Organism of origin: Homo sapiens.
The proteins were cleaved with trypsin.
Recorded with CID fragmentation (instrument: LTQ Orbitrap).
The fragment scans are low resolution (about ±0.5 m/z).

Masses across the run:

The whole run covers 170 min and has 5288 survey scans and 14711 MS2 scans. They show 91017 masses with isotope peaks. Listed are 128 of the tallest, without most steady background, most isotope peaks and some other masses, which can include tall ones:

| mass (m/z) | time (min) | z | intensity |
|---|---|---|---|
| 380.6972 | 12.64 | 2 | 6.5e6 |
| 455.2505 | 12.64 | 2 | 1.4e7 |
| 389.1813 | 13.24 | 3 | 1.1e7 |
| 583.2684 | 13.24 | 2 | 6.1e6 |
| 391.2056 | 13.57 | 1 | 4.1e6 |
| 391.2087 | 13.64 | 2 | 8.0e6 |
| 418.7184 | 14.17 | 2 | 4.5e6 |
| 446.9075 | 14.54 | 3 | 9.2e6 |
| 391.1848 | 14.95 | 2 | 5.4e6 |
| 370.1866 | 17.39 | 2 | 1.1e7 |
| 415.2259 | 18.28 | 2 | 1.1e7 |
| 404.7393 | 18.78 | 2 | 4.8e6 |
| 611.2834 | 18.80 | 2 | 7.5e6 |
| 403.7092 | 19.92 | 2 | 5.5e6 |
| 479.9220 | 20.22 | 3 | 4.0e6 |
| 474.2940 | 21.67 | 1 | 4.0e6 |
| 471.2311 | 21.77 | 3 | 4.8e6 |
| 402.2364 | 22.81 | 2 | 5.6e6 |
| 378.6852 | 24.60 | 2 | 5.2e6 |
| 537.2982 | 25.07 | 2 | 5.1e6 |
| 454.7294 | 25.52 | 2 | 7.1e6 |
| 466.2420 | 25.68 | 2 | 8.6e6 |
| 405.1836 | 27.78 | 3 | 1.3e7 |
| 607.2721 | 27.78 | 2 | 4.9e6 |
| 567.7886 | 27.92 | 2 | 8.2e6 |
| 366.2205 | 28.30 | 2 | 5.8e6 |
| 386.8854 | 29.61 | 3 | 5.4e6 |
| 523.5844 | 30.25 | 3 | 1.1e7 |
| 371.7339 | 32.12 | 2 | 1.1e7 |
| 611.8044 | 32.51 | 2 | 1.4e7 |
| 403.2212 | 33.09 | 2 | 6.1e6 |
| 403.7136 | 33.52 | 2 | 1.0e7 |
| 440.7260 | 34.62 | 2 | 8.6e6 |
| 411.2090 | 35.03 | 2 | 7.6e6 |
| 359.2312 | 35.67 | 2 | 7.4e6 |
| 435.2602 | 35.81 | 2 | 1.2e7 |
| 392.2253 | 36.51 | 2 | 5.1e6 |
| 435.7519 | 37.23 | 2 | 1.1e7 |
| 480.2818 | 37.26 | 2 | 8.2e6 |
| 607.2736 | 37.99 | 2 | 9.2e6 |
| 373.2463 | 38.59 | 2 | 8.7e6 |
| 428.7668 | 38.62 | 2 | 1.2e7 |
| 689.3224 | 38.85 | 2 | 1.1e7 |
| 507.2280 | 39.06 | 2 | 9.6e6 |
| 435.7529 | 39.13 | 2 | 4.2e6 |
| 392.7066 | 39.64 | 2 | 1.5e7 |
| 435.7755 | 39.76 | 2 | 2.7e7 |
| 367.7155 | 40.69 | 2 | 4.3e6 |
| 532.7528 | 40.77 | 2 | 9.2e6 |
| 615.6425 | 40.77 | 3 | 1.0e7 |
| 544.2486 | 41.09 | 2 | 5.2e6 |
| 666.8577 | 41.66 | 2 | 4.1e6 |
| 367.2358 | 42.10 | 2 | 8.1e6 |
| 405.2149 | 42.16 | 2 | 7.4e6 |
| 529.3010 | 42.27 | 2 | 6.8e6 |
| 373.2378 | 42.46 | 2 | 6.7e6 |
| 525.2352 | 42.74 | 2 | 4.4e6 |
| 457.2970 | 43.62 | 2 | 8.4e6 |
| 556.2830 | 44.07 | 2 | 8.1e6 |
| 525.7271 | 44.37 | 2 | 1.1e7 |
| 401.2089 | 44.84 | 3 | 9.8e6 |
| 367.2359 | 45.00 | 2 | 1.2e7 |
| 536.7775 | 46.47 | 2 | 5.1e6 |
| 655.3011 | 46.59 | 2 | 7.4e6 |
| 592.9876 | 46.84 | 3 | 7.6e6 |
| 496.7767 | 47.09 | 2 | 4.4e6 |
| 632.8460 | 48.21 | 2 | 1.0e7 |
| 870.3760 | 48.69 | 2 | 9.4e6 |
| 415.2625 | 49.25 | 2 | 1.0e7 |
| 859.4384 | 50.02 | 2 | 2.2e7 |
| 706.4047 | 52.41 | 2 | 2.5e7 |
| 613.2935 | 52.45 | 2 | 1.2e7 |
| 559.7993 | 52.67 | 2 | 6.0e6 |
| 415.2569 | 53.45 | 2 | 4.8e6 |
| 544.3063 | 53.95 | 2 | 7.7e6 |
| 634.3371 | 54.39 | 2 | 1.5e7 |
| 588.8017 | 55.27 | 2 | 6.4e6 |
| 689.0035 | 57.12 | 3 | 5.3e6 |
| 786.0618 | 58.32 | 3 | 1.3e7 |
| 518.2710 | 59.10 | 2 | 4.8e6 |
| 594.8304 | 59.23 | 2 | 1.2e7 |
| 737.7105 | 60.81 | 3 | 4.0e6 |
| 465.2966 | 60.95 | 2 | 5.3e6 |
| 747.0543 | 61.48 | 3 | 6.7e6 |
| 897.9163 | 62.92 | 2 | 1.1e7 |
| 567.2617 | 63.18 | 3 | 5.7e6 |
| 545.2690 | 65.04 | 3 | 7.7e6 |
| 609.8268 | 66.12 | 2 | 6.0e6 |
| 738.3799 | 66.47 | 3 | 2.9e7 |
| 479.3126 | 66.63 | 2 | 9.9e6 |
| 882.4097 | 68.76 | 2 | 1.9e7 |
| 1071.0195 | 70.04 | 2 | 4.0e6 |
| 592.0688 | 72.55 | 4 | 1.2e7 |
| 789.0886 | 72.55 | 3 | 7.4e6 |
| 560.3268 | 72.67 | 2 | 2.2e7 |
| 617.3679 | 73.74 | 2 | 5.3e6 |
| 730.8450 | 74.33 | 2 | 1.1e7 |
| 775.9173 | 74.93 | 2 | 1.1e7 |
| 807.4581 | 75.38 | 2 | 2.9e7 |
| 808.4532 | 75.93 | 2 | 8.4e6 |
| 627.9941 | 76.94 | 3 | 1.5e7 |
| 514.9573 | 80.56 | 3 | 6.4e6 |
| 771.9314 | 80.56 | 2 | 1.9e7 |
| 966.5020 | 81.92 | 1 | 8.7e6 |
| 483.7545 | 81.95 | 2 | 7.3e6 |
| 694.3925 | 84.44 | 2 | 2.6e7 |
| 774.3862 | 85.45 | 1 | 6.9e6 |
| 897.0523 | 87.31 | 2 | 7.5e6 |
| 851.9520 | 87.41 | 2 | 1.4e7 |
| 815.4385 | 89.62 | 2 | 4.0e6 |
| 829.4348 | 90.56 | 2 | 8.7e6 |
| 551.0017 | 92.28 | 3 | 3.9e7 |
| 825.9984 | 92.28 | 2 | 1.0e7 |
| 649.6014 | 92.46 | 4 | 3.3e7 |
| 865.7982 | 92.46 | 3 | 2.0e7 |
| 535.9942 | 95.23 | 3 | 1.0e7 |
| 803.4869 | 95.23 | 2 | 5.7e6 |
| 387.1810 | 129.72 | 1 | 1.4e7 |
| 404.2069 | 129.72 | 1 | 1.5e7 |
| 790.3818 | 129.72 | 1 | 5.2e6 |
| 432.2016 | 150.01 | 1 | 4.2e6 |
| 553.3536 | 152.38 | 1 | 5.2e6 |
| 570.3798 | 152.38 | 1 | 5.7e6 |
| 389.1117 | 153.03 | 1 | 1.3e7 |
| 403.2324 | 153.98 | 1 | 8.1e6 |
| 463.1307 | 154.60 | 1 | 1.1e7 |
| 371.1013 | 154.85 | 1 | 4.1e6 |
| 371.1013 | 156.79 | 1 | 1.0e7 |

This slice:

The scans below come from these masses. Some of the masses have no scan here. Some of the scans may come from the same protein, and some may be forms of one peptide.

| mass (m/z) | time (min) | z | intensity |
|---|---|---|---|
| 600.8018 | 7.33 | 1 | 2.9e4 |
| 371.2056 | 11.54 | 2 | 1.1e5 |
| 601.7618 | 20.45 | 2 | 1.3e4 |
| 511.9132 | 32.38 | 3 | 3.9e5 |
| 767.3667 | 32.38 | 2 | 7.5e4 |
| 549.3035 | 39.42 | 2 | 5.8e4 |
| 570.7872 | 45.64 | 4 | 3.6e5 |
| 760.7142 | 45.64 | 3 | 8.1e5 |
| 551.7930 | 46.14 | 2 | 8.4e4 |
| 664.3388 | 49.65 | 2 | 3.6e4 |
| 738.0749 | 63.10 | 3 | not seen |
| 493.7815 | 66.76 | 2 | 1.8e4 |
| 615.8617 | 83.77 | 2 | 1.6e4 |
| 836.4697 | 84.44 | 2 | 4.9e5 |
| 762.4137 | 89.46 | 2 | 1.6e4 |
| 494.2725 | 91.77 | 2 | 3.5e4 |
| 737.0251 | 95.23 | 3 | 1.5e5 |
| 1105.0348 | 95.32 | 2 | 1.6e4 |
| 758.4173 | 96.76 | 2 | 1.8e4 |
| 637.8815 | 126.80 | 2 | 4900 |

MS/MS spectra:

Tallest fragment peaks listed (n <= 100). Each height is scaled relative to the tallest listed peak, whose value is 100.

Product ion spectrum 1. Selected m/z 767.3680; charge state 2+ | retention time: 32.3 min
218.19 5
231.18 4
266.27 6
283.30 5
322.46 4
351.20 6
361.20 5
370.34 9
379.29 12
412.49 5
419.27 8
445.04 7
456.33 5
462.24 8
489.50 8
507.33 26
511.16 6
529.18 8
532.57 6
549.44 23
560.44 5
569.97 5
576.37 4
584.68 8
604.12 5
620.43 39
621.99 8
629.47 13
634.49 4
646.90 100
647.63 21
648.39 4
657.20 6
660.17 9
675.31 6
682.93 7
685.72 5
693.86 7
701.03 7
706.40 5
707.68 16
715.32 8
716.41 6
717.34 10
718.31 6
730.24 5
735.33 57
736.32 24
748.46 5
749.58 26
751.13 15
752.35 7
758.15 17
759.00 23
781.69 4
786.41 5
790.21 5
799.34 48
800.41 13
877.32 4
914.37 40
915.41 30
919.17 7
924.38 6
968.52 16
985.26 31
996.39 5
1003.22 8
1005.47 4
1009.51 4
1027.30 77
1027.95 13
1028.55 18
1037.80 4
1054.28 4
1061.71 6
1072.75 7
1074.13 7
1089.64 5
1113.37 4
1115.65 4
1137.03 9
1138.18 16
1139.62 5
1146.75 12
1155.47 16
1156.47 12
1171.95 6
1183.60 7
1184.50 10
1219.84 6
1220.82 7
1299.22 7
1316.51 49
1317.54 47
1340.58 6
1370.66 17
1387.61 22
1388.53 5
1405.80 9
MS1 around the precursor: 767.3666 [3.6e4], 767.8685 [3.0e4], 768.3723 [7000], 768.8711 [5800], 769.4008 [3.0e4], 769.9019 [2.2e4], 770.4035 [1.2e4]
Match: LGAHQLDSYSEDAK, confident, 99%
Source protein: Prostasin (PRSS8, Q16651)
Fragment matches:
218.19	y2+
351.20	a4+
361.20	b4-H2O+
379.29	b4+
462.24	y4+
507.33	b5+
549.44	y5+
620.43	b6+
646.90	y11++
717.34	b7-H2O+
735.33	b7+
736.32	b7+ isotope
758.15	p-H2O++
799.34	y7+
800.41	y7+ isotope
914.37	y8+
915.41	y8+ isotope
968.52	b9-NH3+
985.26	b9+
1009.51	y9-H2O+
1027.30	y9+
1155.47	y10+
1156.47	y10+ isotope
1183.60	b11-H2O+
1184.50	b11-NH3+
1316.51	b12+
1317.54	b12+ isotope
1370.66	b13-NH3+
1387.61	b13+
1388.53	b13+ isotope

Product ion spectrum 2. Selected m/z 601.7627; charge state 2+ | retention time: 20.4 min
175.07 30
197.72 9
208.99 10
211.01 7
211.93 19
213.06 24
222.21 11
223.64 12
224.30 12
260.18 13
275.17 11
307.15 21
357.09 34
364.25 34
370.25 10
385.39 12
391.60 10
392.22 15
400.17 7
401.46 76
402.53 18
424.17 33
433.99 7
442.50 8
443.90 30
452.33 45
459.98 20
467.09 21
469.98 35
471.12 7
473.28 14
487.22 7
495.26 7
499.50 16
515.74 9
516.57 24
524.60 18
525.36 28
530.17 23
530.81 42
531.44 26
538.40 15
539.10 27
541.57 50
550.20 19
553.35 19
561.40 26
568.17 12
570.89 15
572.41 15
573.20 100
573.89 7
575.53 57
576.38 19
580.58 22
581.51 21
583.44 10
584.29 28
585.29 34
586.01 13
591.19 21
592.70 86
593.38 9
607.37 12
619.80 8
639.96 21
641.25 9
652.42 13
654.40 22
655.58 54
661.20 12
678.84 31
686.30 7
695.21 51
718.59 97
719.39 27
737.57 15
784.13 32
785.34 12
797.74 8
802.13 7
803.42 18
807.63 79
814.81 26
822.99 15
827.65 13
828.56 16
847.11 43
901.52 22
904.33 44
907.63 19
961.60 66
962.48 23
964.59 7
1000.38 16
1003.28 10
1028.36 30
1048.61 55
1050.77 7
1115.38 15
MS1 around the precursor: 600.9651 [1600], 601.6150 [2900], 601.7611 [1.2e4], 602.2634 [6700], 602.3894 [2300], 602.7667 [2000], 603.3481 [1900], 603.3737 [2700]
Match: GPSGGEGMEPER, confident, 99%
Source protein: LIM and SH3 domain protein 1 (LASP1, Q14847)
Fragment matches:
175.07	y1+
224.30	b3-H2O+
401.46	y3+
402.53	y3+ isotope
424.17	y7++
530.17	y4+
573.20	y11++
592.70	p-H2O++
661.20	y5+
718.59	y6+
719.39	y6+ isotope
802.13	b9+
904.33	y8+
961.60	y9+
962.48	y9+ isotope
1028.36	b11+
1048.61	y10+

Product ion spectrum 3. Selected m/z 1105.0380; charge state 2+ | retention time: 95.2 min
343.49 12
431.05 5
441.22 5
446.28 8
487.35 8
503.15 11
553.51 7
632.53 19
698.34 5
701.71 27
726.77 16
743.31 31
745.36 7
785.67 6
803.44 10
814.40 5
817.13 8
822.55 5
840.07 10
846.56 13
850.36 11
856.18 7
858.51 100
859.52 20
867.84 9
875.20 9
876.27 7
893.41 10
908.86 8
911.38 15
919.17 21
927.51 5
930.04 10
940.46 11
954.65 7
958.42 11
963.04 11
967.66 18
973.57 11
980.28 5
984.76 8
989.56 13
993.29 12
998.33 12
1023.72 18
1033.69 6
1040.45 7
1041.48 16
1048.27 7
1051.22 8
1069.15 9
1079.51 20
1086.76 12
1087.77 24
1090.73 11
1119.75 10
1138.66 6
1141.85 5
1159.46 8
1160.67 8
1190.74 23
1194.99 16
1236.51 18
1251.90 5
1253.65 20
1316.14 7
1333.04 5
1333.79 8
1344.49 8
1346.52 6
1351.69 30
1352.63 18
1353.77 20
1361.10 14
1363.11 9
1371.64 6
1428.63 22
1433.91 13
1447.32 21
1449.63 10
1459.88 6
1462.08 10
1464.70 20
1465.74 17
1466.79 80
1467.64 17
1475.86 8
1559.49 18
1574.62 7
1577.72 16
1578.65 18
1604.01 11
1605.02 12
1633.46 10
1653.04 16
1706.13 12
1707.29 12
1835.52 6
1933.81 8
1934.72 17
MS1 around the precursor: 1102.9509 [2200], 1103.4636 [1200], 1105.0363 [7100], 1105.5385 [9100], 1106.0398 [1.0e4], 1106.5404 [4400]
Match: TIEDFHNTFMDLIEQVEK, confident, 99%
Source protein: Ubiquitin thioesterase OTUB1 (OTUB1, Q96FW1)
Fragment matches:
431.05	a4+
441.22	b4-H2O+
503.15	y4+
632.53	y5+
743.31	b6+
745.36	y6+
858.51	y7+
859.52	y7+ isotope
940.46	b8-H2O+
958.42	b8+
967.66	b16++
973.57	y8+
998.33	y16++
1236.51	b10+
1351.69	b11+
1449.63	y12-NH3+
1464.70	b12+
1465.74	b12+ isotope
1466.79	y12+
1467.64	y12+ isotope
1577.72	b13+
1578.65	b13+ isotope
1604.01	y13+
1605.02	y13+ isotope
1933.81	b16+

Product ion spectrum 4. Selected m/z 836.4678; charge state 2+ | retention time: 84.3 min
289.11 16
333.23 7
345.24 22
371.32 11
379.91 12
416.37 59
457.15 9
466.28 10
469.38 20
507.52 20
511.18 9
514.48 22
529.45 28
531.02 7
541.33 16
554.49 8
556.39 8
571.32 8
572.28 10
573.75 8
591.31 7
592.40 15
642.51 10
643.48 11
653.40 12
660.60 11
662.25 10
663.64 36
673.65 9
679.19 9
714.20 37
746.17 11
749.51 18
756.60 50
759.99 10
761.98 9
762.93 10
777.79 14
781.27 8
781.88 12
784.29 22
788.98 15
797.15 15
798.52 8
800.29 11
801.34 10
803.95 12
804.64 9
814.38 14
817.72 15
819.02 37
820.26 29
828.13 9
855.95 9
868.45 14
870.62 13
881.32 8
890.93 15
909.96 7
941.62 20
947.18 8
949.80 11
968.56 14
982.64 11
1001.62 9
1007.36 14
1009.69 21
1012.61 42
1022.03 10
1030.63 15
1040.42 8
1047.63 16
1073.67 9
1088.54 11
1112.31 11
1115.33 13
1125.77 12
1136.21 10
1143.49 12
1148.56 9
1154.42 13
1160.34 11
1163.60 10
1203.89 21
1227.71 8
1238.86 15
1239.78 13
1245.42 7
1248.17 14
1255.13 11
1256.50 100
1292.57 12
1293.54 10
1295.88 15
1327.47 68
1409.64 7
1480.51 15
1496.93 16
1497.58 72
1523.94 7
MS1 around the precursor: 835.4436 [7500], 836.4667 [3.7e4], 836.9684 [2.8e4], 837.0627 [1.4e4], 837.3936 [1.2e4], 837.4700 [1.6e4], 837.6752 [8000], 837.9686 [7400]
Match: NTMSLLAANNLLAGLR, confident, 99%
Source protein: Glyoxylate reductase/hydroxypyruvate reductase (GRHPR, Q9UBQ7)
Fragment matches:
345.24	y3+
416.37	y4+
529.45	y5+
642.51	y6+
663.64	y13++
714.20	b7-NH3+
756.60	y7+
870.62	y8+
941.62	y9+
1012.61	y10+
1030.63	b10+
1125.77	y11+
1143.49	b11+
1238.86	y12+
1239.78	y12+ isotope
1256.50	b12+
1327.47	b13+
1497.58	b15+

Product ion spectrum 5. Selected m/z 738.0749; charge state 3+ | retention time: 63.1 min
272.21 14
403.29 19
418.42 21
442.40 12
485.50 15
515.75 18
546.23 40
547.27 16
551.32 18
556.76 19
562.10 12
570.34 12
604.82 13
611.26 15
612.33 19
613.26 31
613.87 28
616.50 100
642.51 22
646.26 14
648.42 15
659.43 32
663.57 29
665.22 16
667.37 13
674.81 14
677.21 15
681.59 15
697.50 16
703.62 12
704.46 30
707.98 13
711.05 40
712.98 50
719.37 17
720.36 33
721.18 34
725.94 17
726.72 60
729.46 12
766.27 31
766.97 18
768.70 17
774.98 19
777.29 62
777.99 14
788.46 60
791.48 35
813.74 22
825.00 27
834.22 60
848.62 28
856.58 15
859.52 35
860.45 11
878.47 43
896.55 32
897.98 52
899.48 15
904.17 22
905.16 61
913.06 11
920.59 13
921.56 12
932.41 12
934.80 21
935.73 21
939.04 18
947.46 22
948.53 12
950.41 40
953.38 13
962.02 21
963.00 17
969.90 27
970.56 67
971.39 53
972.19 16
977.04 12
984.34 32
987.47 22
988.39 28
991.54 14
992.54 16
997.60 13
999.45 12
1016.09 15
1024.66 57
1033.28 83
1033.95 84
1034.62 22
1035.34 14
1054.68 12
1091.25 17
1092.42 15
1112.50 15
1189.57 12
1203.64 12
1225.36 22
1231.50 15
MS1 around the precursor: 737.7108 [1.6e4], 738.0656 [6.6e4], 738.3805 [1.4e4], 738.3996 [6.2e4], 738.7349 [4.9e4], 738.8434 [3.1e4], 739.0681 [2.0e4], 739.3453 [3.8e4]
Match: [-17.0265]-QYLRDLPENLLTKELMPR, likely, 80%
Source protein: RalA-binding protein 1 (RALBP1, Q15311), if the peptide is right
Fragment matches:
272.21	y2+
403.29	y3+
556.76	b9++
613.26	b10++
659.43	b5+
720.36	b12++
721.18	y12++
777.29	y13++
913.06	y15++
987.47	y8+
1112.50	b9+

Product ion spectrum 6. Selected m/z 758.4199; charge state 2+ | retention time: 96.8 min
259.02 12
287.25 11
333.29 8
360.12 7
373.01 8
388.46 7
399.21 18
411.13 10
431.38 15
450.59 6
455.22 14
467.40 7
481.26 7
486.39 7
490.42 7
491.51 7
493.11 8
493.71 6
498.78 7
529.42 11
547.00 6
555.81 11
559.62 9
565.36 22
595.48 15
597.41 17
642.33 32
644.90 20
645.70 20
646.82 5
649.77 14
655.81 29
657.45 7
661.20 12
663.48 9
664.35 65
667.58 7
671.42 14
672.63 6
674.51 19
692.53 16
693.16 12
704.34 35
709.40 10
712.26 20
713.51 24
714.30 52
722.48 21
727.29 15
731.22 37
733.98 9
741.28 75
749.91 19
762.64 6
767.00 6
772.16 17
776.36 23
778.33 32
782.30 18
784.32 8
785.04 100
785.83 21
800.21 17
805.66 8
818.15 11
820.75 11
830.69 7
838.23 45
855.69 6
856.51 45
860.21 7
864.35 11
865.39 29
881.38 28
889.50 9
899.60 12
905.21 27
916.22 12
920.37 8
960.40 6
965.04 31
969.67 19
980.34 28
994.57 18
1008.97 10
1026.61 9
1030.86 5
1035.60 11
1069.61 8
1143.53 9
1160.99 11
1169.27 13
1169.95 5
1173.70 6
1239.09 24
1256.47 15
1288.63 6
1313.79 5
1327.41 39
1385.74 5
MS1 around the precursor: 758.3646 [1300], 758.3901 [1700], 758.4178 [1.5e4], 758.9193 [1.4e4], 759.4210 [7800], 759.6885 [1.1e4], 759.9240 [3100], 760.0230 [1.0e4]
Compared with scan 4, this peptide measures about 156.10 Da lighter. The peaks in common include scan 4's b11+, b12+ and b13+. Moved by the same mass: scan 4's y5+ to 373.01 (y4+ here), y6+ to 486.39 (y5+ here), y8+ to 714.30 (y7+ here), y9+ to 785.04 (y8+ here), y10+ to 856.51 (y9+ here).
Match: NTMSLLAANNLLAGL, confident, 99%
Source protein: Glyoxylate reductase/hydroxypyruvate reductase (GRHPR, Q9UBQ7)
Fragment matches:
373.01	y4+
486.39	y5+
547.00	b5+
642.33	b6-H2O+
714.30	y7+
731.22	b7+
784.32	b8-H2O+
785.04	y8+
856.51	y9+
916.22	b9+
969.67	y10+
1143.53	b11+
1256.47	b12+
1327.41	b13+

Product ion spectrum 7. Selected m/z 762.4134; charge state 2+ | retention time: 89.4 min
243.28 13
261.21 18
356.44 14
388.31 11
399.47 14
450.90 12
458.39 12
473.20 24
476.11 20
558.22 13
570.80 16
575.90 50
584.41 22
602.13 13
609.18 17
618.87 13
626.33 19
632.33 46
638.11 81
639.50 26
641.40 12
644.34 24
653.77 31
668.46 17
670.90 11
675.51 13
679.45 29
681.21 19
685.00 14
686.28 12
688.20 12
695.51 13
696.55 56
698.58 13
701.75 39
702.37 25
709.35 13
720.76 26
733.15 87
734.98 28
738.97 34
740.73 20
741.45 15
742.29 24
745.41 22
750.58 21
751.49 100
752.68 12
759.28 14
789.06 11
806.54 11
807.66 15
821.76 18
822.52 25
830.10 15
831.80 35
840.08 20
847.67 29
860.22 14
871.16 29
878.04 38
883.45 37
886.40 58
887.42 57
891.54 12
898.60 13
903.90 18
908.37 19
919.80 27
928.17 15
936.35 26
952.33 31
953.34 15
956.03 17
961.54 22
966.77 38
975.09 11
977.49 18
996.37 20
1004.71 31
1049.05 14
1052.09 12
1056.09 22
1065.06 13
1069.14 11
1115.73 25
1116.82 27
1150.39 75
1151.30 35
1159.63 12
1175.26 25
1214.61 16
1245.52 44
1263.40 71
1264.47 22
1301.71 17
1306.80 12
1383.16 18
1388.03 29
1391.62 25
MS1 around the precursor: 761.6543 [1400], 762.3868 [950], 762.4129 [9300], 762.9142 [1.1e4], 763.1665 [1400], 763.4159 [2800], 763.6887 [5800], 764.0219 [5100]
Match: LTFLYLANDVIQN, confident, 99%
Source protein: Regulation of nuclear pre-mRNA domain-containing protein 1B (RPRD1B, Q9NQG5) (or a close relative)
Fragment matches:
473.20	y4+
638.11	b5+
733.15	b6-H2O+
751.49	b6+
752.68	b6+ isotope
886.40	y8+
936.35	b8+
1150.39	b10+
1151.30	b10+ isotope
1245.52	b11-H2O+
1263.40	b11+
1264.47	b11+ isotope
1391.62	b12+

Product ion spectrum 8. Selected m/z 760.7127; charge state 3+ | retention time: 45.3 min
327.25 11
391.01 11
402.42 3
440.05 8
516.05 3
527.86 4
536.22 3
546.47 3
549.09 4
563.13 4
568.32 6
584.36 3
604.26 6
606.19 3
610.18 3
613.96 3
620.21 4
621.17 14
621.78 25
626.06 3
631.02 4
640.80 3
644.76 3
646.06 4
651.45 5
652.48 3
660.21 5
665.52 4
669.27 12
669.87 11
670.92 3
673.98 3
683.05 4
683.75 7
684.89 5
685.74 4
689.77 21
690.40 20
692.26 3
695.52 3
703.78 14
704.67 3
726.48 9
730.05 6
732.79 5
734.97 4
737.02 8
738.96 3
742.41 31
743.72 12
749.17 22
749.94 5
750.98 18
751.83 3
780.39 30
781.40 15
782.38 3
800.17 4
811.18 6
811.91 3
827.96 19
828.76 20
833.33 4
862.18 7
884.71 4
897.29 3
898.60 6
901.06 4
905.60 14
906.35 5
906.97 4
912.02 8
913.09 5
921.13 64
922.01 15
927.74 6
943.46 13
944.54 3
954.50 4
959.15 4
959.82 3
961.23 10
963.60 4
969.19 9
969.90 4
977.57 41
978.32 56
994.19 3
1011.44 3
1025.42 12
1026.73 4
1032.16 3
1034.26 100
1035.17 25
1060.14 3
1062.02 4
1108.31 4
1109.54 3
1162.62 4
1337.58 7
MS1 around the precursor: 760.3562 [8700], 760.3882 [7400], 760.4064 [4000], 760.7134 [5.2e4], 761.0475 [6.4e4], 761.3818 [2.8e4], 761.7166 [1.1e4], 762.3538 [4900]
Match: NVIIWGNHSSTQYPDVNHAK, confident, 99%
Source protein: Malate dehydrogenase, cytoplasmic (MDH1, P40925)
Fragment matches:
327.25	b3+
391.01	y7++
568.32	y5+
621.78	y11-NH3++ or y11-H2O++
669.27	b12++
673.98	y12++
689.77	y18+++
742.41	y13++
750.98	b13++
780.39	y7+
781.40	y7+ isotope
827.96	y15++
912.02	y16-H2O++
921.13	y16++
943.46	y8+
944.54	y8+ isotope
977.57	y17++
1034.26	y18++
1337.58	b12+

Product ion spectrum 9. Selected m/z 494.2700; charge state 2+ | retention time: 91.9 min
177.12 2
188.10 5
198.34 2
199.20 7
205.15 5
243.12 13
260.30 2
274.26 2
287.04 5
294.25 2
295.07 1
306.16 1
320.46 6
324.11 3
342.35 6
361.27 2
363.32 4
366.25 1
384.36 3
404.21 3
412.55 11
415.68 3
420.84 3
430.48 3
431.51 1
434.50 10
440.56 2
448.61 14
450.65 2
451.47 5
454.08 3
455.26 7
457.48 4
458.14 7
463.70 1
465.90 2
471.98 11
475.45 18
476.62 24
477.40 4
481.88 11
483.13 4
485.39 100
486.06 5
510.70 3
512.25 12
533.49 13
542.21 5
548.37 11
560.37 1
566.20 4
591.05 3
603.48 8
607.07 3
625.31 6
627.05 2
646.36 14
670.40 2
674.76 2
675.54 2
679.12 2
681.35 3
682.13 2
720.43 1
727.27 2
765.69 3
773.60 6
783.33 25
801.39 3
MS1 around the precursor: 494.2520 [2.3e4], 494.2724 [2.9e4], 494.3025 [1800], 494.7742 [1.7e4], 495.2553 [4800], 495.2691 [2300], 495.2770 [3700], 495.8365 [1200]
Match: MPLIGLGTW, possible, 45%; or MPILGLGTW, possible, 45%
These differ only by I and L, which have the same mass.
Source protein: Aldo-keto reductase family 1 member A1 (AKR1A1, P14550) (or a close relative)
Fragment matches, assuming the first:
205.15	y1+
324.11	b3-H2O+
342.35	b3+
363.32	y3+
455.26	b4+
485.39	p-H2O++
512.25	b5+
533.49	y5+
625.31	b6+
646.36	y6+
783.33	b8+

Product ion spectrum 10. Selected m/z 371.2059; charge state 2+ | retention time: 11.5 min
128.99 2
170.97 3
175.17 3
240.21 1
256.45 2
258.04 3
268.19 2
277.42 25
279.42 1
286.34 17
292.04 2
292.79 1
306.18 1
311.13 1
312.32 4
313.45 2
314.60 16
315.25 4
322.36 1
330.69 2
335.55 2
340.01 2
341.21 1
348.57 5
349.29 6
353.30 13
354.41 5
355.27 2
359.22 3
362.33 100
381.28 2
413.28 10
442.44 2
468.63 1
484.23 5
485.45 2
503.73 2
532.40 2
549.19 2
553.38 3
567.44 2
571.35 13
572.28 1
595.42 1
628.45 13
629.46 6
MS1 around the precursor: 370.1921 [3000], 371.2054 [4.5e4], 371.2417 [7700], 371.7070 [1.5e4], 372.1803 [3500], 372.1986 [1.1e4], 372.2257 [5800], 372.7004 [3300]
Match: IGSATHR, confident, 99%
Source protein: Glyoxylate reductase/hydroxypyruvate reductase (GRHPR, Q9UBQ7)
Fragment matches:
170.97	b2+
175.17	y1+
258.04	b3+
277.42	y5-H2O++
286.34	y5++
312.32	y2+
314.60	y6++
362.33	p-H2O++
413.28	y3+
484.23	y4+
549.19	b6-H2O+
553.38	y5-H2O+
567.44	b6+
571.35	y5+
572.28	y5+ isotope
628.45	y6+
629.46	y6+ isotope

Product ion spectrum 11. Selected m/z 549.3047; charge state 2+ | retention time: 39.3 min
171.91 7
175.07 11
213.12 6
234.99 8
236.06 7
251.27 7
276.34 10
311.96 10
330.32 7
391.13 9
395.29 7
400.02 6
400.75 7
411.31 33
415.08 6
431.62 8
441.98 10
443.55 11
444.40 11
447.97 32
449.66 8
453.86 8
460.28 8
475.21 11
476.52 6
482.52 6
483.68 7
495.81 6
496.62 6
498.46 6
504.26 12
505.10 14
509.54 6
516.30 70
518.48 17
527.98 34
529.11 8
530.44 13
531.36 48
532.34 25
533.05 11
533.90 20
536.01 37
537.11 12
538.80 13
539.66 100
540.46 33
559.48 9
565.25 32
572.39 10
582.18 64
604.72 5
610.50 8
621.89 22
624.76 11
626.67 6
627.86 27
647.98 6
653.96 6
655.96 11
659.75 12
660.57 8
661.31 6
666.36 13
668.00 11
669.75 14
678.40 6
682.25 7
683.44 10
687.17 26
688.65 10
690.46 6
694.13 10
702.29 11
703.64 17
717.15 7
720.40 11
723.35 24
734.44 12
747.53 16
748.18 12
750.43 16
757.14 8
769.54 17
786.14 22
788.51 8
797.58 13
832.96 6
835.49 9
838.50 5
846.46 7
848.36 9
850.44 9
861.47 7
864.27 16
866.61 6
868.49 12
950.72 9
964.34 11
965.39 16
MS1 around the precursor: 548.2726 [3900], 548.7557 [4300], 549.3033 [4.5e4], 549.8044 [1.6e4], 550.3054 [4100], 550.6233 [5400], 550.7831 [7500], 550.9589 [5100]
Match: VIVVGNPANTN, confident, 99%
Source protein: Malate dehydrogenase, cytoplasmic (MDH1, P40925)
Fragment matches:
213.12	b2+
311.96	b3+
411.31	b4+
516.30	y5+
565.25	b6-NH3+
582.18	b6+
661.31	b7-H2O+
687.17	y7+
750.43	b8+
786.14	y8+
846.46	b9-H2O+
864.27	b9+
965.39	b10+

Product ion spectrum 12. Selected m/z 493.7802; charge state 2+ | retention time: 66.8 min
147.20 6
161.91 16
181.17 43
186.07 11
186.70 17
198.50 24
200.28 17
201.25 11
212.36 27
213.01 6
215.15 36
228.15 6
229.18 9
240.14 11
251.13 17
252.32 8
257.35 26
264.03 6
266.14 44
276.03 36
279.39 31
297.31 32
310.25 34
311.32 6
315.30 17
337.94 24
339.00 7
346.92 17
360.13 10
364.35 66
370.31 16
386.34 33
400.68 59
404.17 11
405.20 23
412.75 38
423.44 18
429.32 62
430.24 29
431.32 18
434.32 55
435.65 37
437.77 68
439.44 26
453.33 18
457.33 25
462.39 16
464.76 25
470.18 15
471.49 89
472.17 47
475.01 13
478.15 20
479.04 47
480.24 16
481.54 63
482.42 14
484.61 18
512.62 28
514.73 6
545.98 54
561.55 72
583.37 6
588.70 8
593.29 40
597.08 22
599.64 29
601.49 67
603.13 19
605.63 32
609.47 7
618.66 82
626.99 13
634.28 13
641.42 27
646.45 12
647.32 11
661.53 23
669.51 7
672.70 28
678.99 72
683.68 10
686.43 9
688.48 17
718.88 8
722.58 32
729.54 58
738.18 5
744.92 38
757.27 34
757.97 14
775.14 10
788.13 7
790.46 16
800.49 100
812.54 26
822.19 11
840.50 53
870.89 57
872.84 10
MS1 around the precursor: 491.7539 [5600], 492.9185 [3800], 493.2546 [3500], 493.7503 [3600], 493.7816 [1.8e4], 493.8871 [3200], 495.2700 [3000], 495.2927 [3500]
Match: unknown

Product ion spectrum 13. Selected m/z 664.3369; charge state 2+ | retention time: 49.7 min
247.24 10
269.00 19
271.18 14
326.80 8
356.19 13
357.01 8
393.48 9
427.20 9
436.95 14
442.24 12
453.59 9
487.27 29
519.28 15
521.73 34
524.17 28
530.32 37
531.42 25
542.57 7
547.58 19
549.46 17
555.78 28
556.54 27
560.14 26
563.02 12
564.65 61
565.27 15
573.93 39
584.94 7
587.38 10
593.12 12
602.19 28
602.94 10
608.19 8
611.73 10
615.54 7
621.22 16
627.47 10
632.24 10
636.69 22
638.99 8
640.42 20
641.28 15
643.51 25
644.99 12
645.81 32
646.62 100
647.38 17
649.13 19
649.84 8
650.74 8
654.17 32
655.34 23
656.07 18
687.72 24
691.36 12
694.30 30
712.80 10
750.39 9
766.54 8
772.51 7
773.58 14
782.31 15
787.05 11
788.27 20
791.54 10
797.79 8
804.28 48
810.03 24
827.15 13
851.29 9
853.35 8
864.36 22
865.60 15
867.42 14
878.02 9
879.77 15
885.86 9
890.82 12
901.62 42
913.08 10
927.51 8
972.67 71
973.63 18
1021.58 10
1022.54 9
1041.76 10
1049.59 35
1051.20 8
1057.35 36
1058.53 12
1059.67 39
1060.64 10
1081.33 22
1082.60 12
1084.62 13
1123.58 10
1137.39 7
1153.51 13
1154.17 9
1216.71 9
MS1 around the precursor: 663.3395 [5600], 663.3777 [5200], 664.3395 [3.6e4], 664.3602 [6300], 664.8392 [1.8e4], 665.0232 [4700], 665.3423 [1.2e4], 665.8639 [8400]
Match: NRPGVYTLASSY, confident, 99%
Source protein: Prostasin (PRSS8, Q16651)
Fragment matches:
271.18	b2+
356.19	y3+
427.20	y4+
530.32	b10++
573.93	b11++
804.28	y7+
901.62	b8+
972.67	b9+
973.63	b9+ isotope
1057.35	y10+
1058.53	y10+ isotope
1059.67	b10+
1060.64	b10+ isotope

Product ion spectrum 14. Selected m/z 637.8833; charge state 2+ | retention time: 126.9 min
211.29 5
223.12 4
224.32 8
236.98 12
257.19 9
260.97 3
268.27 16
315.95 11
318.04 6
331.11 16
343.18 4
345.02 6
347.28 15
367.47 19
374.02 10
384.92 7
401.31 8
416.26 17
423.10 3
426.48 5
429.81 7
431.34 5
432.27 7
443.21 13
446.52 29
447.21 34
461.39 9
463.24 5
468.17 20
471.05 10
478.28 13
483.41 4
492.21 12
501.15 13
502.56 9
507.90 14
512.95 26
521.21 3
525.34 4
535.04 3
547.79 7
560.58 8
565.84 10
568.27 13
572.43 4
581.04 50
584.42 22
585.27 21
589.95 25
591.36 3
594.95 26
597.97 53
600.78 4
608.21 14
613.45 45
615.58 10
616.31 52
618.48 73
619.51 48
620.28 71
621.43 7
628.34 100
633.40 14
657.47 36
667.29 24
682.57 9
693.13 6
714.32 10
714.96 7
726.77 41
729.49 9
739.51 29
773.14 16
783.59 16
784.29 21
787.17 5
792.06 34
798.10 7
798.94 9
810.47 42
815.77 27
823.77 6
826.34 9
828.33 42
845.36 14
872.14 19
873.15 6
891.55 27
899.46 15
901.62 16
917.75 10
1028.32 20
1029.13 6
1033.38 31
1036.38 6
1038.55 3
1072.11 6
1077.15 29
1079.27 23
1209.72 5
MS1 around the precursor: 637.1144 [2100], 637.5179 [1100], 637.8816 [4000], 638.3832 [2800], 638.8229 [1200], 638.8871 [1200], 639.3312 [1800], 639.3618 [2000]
Match: LFLPFPLPLFA, possible, 55%
Source protein: NADH dehydrogenase [ubiquinone] 1 alpha subcomplex subunit 9, mitochondrial (NDUFA9, Q16795), if the peptide is right
Fragment matches:
236.98	y2+
260.97	b2+
443.21	a4+
447.21	y4+
560.58	y5+
618.48	b5+
657.47	y6+
810.47	b7-H2O+
828.33	b7+
901.62	y8+
1038.55	b9+

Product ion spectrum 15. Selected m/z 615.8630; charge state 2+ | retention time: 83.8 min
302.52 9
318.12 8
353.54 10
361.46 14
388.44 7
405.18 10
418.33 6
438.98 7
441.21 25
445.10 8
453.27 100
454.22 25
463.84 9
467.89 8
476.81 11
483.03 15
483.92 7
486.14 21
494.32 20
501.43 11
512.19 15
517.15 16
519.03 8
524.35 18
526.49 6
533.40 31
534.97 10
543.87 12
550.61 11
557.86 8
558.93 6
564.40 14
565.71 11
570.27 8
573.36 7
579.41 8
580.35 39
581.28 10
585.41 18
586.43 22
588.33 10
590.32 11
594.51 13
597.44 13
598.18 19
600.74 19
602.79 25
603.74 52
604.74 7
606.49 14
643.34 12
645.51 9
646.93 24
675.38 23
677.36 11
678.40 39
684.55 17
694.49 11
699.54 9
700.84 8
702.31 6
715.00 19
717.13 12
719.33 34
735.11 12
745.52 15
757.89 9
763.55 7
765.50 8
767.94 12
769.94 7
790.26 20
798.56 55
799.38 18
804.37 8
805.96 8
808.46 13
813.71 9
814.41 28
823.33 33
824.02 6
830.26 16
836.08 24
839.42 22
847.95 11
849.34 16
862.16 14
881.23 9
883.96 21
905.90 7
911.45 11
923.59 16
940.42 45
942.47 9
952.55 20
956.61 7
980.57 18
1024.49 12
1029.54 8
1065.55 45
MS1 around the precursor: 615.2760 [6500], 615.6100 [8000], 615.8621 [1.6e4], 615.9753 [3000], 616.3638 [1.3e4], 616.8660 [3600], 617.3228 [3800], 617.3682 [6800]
Match: IITLAGPTNAIF, likely, 70%
Source protein: Poly(rC)-binding protein 2 (PCBP2, Q15366), if the peptide is right
Fragment matches:
441.21	b4+
494.32	b5-H2O+
512.19	b5+
702.31	y7-NH3+
719.33	y7+
790.26	y8+
952.55	b10+
1065.55	b11+

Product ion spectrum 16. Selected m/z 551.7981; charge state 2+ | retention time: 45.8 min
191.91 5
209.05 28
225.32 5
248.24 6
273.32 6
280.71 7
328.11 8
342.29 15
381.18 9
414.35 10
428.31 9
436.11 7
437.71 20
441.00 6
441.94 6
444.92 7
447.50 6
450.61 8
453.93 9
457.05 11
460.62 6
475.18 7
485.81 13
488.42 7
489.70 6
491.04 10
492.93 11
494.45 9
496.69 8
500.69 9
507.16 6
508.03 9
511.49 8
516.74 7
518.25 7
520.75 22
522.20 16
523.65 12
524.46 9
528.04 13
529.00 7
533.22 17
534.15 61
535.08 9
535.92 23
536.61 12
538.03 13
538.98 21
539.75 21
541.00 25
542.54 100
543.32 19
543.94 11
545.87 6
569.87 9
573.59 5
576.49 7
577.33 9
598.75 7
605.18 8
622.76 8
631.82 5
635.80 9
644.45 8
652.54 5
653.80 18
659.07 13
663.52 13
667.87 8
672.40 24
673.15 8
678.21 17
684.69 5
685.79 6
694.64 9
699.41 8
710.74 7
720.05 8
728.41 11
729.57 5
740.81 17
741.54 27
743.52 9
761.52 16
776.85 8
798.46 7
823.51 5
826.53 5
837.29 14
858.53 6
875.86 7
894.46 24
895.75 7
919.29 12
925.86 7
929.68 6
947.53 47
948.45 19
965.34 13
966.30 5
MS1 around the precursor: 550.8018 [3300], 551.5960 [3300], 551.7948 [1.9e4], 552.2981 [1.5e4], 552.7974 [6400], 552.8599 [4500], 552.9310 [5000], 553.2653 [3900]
Match: HAGPIVSVWH, confident, 99%
Source protein: Regulation of nuclear pre-mRNA domain-containing protein 1B (RPRD1B, Q9NQG5)
Fragment matches:
209.05	b2+
248.24	b3-H2O+
342.29	y2+
542.54	p-H2O++
644.45	b7-H2O+
761.52	b8+
837.29	y7+
894.46	y8+
947.53	b9+
948.45	b9+ isotope
965.34	y9+
966.30	y9+ isotope

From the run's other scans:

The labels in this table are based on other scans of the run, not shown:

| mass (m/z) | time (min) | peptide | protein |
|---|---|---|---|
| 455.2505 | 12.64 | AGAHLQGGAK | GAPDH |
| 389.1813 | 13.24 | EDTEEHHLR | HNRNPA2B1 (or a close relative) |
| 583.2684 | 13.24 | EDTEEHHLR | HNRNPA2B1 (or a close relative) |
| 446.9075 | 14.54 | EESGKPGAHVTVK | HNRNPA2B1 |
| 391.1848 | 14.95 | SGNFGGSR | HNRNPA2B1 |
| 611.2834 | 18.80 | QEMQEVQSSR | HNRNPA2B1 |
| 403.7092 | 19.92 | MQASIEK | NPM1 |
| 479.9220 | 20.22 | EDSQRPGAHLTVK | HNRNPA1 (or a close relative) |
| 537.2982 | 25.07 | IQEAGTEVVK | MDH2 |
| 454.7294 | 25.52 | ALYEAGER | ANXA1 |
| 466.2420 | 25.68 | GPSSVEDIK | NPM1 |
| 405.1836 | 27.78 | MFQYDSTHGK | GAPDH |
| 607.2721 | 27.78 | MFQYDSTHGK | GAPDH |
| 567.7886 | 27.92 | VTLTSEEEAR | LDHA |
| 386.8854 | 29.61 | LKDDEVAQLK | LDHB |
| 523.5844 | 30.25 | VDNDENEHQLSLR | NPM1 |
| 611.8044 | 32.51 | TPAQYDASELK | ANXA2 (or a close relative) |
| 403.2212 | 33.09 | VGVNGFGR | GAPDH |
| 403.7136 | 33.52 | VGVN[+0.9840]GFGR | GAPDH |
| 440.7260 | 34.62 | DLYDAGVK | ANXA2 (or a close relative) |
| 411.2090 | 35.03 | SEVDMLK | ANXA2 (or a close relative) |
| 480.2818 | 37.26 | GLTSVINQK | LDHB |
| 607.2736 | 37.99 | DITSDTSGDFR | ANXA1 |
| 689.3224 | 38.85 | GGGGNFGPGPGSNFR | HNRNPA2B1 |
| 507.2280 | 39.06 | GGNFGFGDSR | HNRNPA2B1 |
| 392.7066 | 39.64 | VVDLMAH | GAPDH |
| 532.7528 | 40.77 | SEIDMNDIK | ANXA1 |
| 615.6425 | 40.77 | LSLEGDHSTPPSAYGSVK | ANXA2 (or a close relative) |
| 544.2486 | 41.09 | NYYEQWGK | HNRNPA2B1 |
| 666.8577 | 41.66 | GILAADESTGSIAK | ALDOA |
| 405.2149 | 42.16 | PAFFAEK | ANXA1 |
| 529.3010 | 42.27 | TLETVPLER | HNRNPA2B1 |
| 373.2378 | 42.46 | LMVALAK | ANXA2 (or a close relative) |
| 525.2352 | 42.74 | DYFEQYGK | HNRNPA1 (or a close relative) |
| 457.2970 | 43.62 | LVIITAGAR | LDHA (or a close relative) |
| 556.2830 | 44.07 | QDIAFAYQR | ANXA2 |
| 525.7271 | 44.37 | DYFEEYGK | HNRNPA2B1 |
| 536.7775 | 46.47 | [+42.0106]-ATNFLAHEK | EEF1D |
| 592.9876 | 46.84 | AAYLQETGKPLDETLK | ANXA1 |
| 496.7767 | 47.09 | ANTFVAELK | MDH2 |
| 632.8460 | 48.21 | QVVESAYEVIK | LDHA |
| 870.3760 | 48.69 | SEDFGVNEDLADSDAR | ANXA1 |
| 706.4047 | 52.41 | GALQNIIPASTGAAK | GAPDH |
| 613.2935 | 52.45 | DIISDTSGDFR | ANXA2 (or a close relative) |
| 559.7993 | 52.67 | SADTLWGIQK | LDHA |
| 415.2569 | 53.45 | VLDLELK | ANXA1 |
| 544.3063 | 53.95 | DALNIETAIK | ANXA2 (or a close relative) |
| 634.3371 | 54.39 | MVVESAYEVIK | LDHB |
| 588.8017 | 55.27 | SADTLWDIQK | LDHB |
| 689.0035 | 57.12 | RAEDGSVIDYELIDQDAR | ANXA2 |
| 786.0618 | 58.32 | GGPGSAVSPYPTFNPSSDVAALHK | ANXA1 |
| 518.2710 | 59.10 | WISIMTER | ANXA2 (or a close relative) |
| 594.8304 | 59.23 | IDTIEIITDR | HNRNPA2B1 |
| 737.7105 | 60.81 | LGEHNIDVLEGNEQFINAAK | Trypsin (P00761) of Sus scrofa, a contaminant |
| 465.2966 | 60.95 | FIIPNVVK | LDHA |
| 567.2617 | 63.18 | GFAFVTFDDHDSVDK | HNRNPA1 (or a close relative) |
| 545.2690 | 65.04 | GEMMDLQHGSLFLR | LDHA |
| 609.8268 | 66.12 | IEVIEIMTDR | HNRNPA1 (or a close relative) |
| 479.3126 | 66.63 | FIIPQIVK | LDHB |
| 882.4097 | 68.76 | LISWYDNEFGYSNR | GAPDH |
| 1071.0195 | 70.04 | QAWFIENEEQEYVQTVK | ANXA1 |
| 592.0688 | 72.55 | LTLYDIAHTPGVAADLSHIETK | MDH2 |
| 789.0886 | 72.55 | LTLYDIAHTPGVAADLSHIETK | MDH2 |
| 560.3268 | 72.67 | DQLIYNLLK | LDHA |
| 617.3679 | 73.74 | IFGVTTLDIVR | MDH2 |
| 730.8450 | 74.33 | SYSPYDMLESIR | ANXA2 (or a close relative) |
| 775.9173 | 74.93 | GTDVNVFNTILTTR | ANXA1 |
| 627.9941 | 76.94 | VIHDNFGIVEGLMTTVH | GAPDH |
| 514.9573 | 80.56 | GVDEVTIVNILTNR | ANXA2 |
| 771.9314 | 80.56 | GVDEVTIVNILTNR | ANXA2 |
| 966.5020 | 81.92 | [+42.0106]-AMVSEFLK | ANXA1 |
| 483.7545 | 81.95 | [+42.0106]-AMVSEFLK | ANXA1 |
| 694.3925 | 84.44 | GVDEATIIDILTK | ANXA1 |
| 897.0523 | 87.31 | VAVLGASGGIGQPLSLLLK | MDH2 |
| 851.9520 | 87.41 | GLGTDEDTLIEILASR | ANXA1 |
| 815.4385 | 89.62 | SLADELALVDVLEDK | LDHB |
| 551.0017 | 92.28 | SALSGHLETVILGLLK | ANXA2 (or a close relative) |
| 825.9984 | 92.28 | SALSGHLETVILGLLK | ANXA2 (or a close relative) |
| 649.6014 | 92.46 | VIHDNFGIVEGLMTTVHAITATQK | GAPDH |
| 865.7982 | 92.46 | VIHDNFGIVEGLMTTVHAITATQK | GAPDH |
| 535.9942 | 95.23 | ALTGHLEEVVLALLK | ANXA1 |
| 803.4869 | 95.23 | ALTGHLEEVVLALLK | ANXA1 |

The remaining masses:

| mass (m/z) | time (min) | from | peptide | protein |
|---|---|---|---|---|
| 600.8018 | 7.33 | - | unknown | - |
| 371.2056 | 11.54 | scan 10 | IGSATHR | GRHPR |
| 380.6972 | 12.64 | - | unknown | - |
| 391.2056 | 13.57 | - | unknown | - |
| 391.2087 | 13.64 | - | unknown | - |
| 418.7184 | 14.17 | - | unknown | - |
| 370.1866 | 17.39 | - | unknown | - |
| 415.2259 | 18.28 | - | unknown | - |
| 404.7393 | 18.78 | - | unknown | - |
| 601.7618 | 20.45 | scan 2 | GPSGGEGMEPER | LASP1 |
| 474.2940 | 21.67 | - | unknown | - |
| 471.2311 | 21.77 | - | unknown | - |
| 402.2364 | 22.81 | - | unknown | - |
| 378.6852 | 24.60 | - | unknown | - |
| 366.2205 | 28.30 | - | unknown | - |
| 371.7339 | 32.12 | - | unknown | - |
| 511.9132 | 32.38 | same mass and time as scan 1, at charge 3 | LGAHQLDSYSEDAK | PRSS8 |
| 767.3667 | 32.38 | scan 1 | LGAHQLDSYSEDAK | PRSS8 |
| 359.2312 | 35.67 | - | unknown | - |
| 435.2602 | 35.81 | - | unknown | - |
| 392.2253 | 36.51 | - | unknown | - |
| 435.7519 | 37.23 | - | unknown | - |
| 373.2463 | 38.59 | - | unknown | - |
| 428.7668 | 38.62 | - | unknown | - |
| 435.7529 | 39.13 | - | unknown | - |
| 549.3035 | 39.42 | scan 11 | VIVVGNPANTN | MDH1 |
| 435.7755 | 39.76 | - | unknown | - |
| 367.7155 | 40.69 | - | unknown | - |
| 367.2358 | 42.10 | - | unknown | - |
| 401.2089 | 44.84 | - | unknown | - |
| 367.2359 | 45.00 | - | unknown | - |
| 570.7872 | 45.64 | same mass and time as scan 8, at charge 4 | NVIIWGNHSSTQYPDVNHAK | MDH1 |
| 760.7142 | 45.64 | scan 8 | NVIIWGNHSSTQYPDVNHAK | MDH1 |
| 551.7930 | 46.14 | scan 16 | HAGPIVSVWH | RPRD1B |
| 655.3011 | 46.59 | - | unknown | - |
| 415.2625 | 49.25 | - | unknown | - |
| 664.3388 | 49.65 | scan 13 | NRPGVYTLASSY | PRSS8 |
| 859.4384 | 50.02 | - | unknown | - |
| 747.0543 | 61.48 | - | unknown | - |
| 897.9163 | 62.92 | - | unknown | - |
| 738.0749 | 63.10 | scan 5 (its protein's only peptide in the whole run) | [-17.0265]-QYLRDLPENLLTKELMPR (uncertain) | RALBP1, if the peptide is right (rests on one peptide) |
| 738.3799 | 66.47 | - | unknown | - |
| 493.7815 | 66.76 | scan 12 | unknown | - |
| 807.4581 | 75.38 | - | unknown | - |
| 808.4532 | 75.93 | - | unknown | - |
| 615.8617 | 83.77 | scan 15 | IITLAGPTNAIF (uncertain) | PCBP2, if the peptide is right |
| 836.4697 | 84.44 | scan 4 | NTMSLLAANNLLAGLR | GRHPR |
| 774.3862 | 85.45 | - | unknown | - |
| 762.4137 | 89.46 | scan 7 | LTFLYLANDVIQN | RPRD1B (or a close relative) |
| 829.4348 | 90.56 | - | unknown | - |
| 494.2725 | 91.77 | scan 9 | MPLIGLGTW (I or L uncertain) | AKR1A1 (or a close relative) |
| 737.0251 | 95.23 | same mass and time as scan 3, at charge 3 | TIEDFHNTFMDLIEQVEK | OTUB1 |
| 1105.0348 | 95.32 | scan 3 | TIEDFHNTFMDLIEQVEK | OTUB1 |
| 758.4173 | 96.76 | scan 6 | NTMSLLAANNLLAGL | GRHPR |
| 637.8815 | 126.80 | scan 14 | LFLPFPLPLFA (uncertain) | NDUFA9, if the peptide is right |
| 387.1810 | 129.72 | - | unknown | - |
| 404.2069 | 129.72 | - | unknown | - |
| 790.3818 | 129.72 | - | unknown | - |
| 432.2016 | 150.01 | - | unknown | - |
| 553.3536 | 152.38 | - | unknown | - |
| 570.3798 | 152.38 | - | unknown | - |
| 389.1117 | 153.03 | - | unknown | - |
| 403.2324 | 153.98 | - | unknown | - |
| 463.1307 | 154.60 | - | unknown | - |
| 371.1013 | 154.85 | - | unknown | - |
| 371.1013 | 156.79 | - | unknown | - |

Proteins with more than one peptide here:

- Scans 1 and 13: 2 peptides of Prostasin (PRSS8, Q16651). These scans cover residues 100-113 and 266-277 of its 343 residues.
- Scans 4, 6 and 10: 3 peptides of Glyoxylate reductase/hydroxypyruvate reductase (GRHPR, Q9UBQ7). These scans cover residues 294-300 and 303-318 of its 328 residues.
- Scans 7 and 16: 2 peptides of Regulation of nuclear pre-mRNA domain-containing protein 1B (RPRD1B, Q9NQG5). These scans cover residues 36-45 and 57-69 of its 326 residues. 1 of the peptides could also come from a close relative.
- Scans 8 and 11: 2 peptides of Malate dehydrogenase, cytoplasmic (MDH1, P40925). These scans cover residues 126-136 and 180-199 of its 334 residues.